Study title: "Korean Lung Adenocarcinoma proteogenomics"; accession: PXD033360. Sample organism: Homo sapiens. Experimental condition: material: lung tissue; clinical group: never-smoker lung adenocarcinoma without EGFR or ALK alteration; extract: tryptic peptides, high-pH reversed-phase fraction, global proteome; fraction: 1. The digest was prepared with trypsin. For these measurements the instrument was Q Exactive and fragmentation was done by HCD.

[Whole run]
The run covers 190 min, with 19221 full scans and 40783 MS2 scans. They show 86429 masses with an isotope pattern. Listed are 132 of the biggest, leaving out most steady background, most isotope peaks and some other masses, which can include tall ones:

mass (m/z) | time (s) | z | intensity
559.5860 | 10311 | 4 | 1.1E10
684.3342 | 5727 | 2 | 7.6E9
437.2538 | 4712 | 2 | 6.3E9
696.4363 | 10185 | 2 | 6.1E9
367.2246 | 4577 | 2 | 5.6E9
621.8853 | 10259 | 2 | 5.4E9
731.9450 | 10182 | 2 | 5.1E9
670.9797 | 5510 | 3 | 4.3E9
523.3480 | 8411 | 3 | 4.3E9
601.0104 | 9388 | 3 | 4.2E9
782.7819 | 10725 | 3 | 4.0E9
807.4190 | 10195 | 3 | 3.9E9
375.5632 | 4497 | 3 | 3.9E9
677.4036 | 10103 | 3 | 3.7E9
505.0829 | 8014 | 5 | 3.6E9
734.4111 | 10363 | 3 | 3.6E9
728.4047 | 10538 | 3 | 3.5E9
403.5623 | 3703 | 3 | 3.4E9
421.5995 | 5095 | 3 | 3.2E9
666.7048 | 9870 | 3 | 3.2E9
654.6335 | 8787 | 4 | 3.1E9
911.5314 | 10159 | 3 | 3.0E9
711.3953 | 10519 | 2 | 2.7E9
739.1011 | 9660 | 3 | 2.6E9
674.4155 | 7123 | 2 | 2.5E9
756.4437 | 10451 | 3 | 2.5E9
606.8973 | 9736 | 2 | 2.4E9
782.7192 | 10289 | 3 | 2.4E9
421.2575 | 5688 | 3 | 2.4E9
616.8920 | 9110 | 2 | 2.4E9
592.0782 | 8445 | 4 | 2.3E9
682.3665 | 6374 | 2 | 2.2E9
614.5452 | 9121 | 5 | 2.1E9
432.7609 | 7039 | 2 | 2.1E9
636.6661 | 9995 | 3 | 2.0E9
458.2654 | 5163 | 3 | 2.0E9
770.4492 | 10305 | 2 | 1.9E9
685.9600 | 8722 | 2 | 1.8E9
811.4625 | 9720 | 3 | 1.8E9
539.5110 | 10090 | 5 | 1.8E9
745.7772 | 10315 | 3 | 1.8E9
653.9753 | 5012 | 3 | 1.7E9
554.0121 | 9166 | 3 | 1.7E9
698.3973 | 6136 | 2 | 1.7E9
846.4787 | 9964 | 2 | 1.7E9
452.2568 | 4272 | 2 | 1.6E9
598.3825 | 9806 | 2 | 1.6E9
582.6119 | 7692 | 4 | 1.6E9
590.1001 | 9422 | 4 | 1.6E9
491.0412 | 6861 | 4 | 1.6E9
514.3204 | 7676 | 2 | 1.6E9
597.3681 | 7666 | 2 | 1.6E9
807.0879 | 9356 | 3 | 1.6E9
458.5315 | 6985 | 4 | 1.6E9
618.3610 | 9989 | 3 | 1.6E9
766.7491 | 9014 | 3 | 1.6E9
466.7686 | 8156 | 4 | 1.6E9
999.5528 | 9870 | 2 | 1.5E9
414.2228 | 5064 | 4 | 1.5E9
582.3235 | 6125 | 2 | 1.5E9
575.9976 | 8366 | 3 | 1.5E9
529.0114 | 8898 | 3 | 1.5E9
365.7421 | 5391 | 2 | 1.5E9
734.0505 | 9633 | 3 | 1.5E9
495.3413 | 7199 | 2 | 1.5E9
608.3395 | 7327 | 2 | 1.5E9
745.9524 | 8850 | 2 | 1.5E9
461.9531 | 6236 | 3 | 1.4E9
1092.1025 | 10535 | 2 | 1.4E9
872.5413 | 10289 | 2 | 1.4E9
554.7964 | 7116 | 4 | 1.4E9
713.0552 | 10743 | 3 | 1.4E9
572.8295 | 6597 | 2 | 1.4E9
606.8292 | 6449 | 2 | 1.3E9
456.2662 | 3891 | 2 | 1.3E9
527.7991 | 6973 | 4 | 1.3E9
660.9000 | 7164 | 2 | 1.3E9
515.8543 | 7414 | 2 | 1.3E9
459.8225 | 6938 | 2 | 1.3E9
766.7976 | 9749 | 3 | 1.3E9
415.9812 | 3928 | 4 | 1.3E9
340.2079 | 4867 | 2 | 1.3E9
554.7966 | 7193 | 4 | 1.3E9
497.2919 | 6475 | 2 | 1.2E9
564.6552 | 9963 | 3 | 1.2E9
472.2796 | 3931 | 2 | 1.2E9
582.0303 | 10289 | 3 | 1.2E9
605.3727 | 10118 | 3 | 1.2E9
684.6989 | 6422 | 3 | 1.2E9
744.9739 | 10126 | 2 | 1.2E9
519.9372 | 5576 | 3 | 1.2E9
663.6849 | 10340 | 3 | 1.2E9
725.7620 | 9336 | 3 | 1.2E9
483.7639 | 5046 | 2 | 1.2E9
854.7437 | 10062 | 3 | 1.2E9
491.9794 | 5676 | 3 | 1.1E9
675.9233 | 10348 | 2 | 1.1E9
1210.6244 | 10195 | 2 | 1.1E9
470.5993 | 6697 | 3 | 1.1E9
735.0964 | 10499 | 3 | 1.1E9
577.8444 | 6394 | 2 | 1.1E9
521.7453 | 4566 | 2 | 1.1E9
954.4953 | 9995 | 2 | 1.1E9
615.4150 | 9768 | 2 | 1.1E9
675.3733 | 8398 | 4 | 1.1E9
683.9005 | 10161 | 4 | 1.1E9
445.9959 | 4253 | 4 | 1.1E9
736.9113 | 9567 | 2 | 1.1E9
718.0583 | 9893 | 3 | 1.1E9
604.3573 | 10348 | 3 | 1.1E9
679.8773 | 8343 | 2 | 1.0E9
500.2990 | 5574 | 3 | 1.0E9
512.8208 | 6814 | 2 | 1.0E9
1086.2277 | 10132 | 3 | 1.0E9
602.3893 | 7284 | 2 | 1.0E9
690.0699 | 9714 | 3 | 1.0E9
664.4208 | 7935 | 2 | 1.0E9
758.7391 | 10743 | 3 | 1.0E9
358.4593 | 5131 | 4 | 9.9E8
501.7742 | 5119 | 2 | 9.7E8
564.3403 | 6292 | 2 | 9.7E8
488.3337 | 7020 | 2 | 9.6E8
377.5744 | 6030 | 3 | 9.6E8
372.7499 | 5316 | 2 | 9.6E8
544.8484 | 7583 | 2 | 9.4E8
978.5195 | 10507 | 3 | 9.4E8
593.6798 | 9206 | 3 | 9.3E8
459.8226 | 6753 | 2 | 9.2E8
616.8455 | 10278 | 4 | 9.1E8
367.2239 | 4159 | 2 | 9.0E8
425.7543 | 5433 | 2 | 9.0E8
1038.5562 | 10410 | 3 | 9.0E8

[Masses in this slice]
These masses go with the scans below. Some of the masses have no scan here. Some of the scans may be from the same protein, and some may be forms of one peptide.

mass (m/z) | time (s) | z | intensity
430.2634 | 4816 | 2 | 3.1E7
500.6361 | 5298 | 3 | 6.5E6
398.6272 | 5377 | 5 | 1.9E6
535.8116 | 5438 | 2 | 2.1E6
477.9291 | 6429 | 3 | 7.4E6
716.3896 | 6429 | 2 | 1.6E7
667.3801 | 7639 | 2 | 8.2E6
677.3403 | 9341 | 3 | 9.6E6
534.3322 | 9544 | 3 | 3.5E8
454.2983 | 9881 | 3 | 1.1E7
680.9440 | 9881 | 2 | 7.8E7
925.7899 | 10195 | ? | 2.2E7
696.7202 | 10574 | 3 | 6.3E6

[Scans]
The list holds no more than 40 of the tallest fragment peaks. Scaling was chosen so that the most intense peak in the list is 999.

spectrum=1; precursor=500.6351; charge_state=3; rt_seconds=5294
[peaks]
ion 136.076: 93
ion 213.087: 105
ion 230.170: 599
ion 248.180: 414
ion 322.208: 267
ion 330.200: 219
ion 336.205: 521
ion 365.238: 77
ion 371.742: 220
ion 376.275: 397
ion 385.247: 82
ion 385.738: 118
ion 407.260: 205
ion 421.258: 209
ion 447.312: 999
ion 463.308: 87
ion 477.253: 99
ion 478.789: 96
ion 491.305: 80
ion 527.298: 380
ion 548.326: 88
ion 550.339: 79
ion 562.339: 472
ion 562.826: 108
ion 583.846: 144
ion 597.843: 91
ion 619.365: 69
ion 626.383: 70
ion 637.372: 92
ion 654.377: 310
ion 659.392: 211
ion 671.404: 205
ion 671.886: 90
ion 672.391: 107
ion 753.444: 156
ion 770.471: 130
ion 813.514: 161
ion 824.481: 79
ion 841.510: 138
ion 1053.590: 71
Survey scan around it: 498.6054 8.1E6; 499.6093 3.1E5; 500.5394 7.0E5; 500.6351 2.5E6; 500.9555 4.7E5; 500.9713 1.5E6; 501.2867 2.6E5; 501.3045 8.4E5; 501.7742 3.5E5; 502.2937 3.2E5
Best match: (+229.16)-VRGEVAPDAK(+229.16) (99%)
Interpreted peaks: PD internal (213.087), tag ion (230.170), y4++ (330.200), b4++ (336.205), y1+ (376.275), b5++ (385.738), b6++ (421.258), y2+ (447.312), b8++ (527.298), y3+ (562.339), b4-NH3+ (654.377), y4+ (659.392), b4+ (671.404), b5-NH3+ (753.444), b5+ (770.471), a6+ (813.514), b6-NH3+ (824.481), b6+ (841.510), b8+ (1053.590)

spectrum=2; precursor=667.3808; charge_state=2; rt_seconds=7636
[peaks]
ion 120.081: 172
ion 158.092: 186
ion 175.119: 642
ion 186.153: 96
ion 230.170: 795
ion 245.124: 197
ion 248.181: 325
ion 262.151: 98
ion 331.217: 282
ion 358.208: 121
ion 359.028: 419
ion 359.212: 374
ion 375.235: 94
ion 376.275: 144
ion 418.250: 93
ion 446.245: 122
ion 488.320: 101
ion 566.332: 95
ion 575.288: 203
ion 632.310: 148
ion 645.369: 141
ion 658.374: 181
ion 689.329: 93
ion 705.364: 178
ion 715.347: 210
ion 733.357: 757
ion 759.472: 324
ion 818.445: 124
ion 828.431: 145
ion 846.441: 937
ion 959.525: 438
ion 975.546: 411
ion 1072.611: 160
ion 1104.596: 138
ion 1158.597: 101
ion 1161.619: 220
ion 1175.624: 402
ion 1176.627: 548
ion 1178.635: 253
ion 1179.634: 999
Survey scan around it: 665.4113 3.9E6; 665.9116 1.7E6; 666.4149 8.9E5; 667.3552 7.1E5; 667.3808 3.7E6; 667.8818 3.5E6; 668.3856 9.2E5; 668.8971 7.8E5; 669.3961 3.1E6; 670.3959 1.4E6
Best match: (+229.16)-ESEGTLLLSR (99%)
Interpreted peaks: y1-NH3+ (158.092), y1+ (175.119), tag ion (230.170), y2-NH3+ (245.124), y2+ (262.151), a1+ (331.217), y3-NH3+ (358.208), b1+ (359.212), y3+ (375.235), a2+ (418.250), b2+ (446.245), y4+ (488.320), b3+ (575.288), b4+ (632.310), parent-H2O++ (658.374), a5+ (705.364), b5-H2O+ (715.347), b5+ (733.357), y7+ (759.472), a6+ (818.445), b6-H2O+ (828.431), b6+ (846.441), b7+ (959.525), y9+ (975.546), b8+ (1072.611)

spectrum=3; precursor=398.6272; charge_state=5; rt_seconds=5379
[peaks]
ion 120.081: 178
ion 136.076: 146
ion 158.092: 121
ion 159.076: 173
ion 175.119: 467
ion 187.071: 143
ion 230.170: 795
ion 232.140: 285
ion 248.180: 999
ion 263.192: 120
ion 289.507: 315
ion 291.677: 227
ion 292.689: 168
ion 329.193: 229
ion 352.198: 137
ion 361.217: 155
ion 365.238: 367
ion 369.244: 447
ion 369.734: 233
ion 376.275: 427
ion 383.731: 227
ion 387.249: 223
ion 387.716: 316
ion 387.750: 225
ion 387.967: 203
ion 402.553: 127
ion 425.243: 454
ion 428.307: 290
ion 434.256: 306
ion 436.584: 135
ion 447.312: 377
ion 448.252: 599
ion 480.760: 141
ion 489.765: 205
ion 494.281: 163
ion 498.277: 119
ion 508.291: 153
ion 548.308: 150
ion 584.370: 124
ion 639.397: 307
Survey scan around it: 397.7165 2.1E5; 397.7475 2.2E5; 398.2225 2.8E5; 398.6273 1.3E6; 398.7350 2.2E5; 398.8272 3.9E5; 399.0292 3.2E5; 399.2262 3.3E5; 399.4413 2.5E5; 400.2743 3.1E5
Best match: (+229.16)-RPPWEVEGARPRPGR (99%)
Interpreted peaks: y1-NH3+ (158.092), y1+ (175.119), tag ion (230.170), y2+ (232.140), y8+++ (289.507), y5++ (291.677), y3+ (329.193), y6-NH3++ (361.217), b4++ (383.731), y8-NH3++ (425.243), b5++ (448.252), y9-NH3++ (489.765), y9++ (498.277)

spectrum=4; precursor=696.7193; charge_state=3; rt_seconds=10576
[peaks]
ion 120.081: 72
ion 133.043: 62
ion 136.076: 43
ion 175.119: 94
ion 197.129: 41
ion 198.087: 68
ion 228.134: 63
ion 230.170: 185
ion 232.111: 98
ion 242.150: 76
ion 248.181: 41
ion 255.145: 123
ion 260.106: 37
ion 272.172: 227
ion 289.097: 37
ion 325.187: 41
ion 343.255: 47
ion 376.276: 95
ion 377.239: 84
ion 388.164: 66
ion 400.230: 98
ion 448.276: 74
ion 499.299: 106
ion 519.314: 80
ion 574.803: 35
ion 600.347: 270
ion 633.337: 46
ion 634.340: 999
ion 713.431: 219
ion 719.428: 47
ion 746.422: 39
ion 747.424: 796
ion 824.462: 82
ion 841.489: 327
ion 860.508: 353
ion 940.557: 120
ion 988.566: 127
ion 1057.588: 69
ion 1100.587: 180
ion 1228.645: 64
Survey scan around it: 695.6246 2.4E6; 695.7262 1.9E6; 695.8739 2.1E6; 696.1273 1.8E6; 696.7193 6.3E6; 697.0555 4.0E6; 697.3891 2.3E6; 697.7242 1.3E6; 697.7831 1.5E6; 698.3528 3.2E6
Best match: (+229.16)-FAADLLQC(+57.02)VQLTVQPR (99%)
Interpreted peaks: Imm-F (120.081), Imm-C(cam) (133.043), y1+ (175.119), VQ internal (228.134), tag ion (230.170), C(+57.02)V-CO internal (232.111), LQ internal (242.150), y2-NH3+ (255.145), C(+57.02)V internal (260.106), y2+ (272.172), QC(+57.02) internal (289.097), VQP internal (325.187), b1+ (377.239), QC(+57.02)V internal (388.164), y3+ (400.230), b2+ (448.276), y4+ (499.299), b3+ (519.314), y5+ (600.347), b4+ (634.340), y6+ (713.431), a5+ (719.428), b5+ (747.424), y7-NH3+ (824.462), y7+ (841.489), b6+ (860.508), y8+ (940.557), b7+ (988.566), y9+ (1100.587), y10+ (1228.645)

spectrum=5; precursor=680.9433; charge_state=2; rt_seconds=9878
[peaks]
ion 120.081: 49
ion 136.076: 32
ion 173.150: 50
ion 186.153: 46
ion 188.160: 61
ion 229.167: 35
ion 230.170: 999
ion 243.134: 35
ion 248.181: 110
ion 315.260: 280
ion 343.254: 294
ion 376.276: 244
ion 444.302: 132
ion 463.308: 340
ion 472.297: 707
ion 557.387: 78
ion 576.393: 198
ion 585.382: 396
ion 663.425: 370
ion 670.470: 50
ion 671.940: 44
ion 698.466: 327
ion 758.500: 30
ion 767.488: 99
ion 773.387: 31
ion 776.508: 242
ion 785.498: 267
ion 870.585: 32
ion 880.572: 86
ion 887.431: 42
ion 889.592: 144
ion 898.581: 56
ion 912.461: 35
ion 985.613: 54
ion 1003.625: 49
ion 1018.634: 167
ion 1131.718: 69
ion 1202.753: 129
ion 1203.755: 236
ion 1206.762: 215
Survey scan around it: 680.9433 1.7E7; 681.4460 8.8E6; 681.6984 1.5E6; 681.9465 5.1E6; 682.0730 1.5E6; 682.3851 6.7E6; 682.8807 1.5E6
Best match: (+229.16)-LEILSISK(+229.16) (90%); alternatively (+229.16)-LELLSLSK(+229.16) (10%)
Interpreted peaks, taking the likeliest candidate: tag ion (230.170), EI internal (243.134), a1+ (315.260), b1+ (343.254), y1+ (376.276), a2+ (444.302), y2+ (463.308), b2+ (472.297), a3+ (557.387), y3+ (576.393), b3+ (585.382), y4+ (663.425), a4+ (670.470), parent-H2O++ (671.940), b4+ (698.466), y5-H2O+ (758.500), b5-H2O+ (767.488), y5+ (776.508), b5+ (785.498), a6+ (870.585), b6-H2O+ (880.572), y6+ (889.592), b6+ (898.581), b7+ (985.613), y7+ (1018.634)

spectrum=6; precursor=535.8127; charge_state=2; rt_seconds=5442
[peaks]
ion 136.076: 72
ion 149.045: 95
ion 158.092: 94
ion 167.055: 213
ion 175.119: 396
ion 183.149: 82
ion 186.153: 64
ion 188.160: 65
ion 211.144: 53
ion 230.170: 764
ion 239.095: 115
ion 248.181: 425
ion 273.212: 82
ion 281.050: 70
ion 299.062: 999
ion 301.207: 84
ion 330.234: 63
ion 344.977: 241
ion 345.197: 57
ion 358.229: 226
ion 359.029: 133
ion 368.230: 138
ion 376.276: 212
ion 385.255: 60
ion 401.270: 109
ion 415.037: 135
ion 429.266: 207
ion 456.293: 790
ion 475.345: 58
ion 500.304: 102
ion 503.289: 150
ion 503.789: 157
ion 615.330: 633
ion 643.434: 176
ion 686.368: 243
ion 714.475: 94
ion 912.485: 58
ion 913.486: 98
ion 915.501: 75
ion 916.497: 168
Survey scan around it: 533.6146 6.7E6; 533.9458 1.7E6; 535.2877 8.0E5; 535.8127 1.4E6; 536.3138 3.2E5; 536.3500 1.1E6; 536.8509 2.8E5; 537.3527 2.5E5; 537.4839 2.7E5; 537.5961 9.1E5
Best match: (+229.16)-AGAADAPLR (99%)
Interpreted peaks: y1-NH3+ (158.092), y1+ (175.119), PL-CO internal (183.149), PL internal (211.144), tag ion (230.170), a1+ (273.212), b1+ (301.207), a2+ (330.234), b2+ (358.229), y3-NH3+ (368.230), y3+ (385.255), a3+ (401.270), b3+ (429.266), y4+ (456.293), b4+ (500.304), b5+ (615.330), b6+ (686.368)

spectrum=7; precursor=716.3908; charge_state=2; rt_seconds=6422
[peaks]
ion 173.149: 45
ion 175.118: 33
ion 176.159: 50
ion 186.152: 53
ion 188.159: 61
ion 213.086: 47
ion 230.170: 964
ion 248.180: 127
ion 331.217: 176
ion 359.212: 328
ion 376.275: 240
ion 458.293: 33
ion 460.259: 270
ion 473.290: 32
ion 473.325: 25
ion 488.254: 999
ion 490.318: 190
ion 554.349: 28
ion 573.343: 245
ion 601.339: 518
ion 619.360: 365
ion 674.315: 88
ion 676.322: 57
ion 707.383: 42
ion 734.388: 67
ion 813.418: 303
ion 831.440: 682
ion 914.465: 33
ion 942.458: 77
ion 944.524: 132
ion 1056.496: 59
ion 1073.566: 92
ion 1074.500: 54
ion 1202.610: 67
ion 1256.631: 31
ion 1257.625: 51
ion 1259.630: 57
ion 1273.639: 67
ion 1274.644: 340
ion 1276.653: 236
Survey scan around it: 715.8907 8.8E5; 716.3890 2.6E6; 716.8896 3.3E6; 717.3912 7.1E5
Best match: (+229.16)-EELPDENK(+229.16) (99%)
Interpreted peaks: PD internal (213.086), tag ion (230.170), a1+ (331.217), b1+ (359.212), y1+ (376.275), a2+ (460.259), y2-NH3+ (473.290), b2+ (488.254), y2+ (490.318), a3+ (573.343), b3+ (601.339), y3+ (619.360), parent-H2O++ (707.383), y4+ (734.388), b5+ (813.418), y5+ (831.440), a6+ (914.465), b6+ (942.458), y6+ (944.524), b7+ (1056.496), y7+ (1073.566)

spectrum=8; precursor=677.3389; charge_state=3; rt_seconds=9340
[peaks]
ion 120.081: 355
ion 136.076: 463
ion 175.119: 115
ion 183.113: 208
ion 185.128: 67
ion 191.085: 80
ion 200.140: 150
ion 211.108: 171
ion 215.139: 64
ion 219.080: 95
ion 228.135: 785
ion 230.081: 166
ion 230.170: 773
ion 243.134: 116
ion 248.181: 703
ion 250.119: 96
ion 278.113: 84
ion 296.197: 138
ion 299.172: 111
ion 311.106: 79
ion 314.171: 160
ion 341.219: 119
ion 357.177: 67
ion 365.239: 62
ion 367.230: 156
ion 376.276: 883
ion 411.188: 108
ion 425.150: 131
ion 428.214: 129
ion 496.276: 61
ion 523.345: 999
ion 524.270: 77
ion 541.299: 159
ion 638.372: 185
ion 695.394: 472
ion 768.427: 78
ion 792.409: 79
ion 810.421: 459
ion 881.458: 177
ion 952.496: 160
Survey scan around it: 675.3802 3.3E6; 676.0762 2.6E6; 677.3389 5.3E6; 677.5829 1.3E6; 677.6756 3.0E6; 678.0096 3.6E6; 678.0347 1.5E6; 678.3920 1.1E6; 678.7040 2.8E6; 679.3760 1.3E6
Best match: LNLEAINYM(+15.99)AADGDFK(+229.16) (99%)
Interpreted peaks: Imm-F (120.081), Imm-Y (136.076), AI internal (185.128), M(+15.99)A-CO internal (191.085), a2+ (200.140), b2-NH3+ (211.108), LE-CO internal (215.139), M(+15.99)A internal (219.080), b2+ (228.135), tag ion (230.170), LE internal (243.134), NY-CO internal (250.119), NY internal (278.113), AIN internal (299.172), YM(+15.99) internal (311.106), LEA internal (314.171), b3+ (341.219), NLE internal (357.177), y1+ (376.276), NYM(+15.99) internal (425.150), NLEA internal (428.214), y2+ (523.345), b5-NH3+ (524.270), b5+ (541.299), y3+ (638.372), y4+ (695.394), b7+ (768.427), y5-H2O+ (792.409), y5+ (810.421), y6+ (881.458), y7+ (952.496)

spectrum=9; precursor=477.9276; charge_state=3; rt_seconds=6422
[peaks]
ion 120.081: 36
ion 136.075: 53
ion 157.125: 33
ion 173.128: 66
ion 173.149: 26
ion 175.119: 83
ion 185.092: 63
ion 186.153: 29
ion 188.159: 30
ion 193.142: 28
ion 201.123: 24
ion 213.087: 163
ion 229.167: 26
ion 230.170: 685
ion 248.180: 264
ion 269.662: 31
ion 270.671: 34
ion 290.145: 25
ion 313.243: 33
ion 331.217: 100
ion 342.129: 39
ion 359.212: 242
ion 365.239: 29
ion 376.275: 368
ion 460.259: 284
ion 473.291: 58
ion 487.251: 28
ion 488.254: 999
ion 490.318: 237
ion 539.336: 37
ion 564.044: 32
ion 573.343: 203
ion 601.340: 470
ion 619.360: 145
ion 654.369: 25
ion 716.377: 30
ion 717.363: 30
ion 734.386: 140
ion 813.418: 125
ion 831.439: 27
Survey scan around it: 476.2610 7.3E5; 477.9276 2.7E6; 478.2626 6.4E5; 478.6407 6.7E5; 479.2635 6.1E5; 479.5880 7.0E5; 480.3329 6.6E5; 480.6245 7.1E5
The same neutral mass as scan 7, at another charge and at about the same time. Shared peaks include scan 7's b2+, b3+, b5+, y1+, y2+, y3+, y4+ and y5+.
Best match: (+229.16)-EELPDENK(+229.16) (99%)
Interpreted peaks: PD-CO internal (185.092), PD internal (213.087), tag ion (230.170), a1+ (331.217), PDE internal (342.129), b1+ (359.212), y1+ (376.275), a2+ (460.259), y2-NH3+ (473.291), b2+ (488.254), y2+ (490.318), a3+ (573.343), b3+ (601.340), y3+ (619.360), y4-H2O+ (716.377), y4-NH3+ (717.363), y4+ (734.386), b5+ (813.418), y5+ (831.439)

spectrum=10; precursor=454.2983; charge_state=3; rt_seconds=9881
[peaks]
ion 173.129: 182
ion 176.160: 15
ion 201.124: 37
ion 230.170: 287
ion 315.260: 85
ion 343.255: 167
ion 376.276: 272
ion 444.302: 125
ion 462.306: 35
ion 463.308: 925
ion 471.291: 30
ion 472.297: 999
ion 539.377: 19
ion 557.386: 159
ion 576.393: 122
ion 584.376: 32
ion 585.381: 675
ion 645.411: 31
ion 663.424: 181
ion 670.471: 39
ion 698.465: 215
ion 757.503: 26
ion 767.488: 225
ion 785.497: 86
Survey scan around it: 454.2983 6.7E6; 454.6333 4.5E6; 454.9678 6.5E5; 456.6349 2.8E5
The same neutral mass as scan 5, at another charge and at about the same time. The peaks in common include scan 5's b2+, b3+, b4+, b5+, y1+, y2+, y3+ and y4+.
Best match: (+229.16)-LEILSISK(+229.16) (90%); alternatively (+229.16)-LELLSLSK(+229.16) (10%)
Interpreted peaks, taking the likeliest candidate: LS-CO internal (173.129), LS internal (201.124), tag ion (230.170), a1+ (315.260), b1+ (343.255), y1+ (376.276), a2+ (444.302), y2+ (463.308), b2+ (472.297), a3+ (557.386), y3+ (576.393), b3+ (585.381), y4-H2O+ (645.411), y4+ (663.424), a4+ (670.471), b4+ (698.465), a5+ (757.503), b5-H2O+ (767.488), b5+ (785.497)

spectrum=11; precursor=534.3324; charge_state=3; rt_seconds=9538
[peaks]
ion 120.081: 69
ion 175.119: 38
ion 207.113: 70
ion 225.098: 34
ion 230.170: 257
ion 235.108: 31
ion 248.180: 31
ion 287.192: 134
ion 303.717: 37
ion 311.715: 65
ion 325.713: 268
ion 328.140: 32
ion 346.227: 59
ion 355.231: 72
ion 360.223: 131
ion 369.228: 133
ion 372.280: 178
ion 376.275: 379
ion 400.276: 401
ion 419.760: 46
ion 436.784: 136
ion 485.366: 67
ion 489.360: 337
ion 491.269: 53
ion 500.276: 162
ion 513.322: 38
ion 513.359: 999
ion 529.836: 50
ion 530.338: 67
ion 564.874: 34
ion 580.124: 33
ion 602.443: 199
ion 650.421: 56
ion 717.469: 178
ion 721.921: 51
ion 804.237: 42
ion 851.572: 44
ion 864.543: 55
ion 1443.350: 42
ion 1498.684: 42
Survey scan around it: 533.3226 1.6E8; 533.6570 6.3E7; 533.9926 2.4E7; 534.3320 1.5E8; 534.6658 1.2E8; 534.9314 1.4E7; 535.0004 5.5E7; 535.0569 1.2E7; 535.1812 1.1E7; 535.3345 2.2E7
Best match: (+229.16)-GLLHSFDLLK(+229.16) (99%)
Interpreted peaks: Imm-F (120.081), SF-CO internal (207.113), HS internal (225.098), tag ion (230.170), SF internal (235.108), b1+ (287.192), b4++ (325.713), b5-H2O++ (360.223), b5++ (369.228), a2+ (372.280), y1+ (376.275), b2+ (400.276), a3+ (485.366), y2+ (489.360), b7-H2O++ (491.269), b7++ (500.276), b3+ (513.359), y3+ (602.443), b4+ (650.421), y4+ (717.469), y5+ (864.543)

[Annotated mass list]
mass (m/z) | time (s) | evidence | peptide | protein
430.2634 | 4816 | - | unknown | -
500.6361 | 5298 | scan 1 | (+229.16)-VRGEVAPDAK(+229.16) | LGALS1
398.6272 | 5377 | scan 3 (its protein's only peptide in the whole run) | (+229.16)-RPPWEVEGARPRPGR | NFX1 (rests on one peptide)
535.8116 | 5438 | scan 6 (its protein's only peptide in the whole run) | (+229.16)-AGAADAPLR | LILRB2 (or a close relative) (rests on one peptide)
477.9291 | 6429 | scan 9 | (+229.16)-EELPDENK(+229.16) | CAVIN2
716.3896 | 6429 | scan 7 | (+229.16)-EELPDENK(+229.16) | CAVIN2
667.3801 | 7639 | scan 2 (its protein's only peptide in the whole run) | (+229.16)-ESEGTLLLSR | TDRKH (rests on one peptide)
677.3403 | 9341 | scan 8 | LNLEAINYM(+15.99)AADGDFK(+229.16) | LGALS1
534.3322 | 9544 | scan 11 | (+229.16)-GLLHSFDLLK(+229.16) | EIF2A
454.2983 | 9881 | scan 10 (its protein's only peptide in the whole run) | (+229.16)-LEILSISK(+229.16) | TTN (or a close relative) (rests on one peptide)
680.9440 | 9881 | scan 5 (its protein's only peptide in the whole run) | (+229.16)-LEILSISK(+229.16) | TTN (or a close relative) (rests on one peptide)
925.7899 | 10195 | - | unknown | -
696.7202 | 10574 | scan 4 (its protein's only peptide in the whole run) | (+229.16)-FAADLLQC(+57.02)VQLTVQPR | PLXNA1 (rests on one peptide)

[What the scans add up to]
- Scans 1 and 8: 2 peptides of Galectin-1 (LGALS1, P09382). These scans cover residues 20-29 and 113-128 of its 135 residues.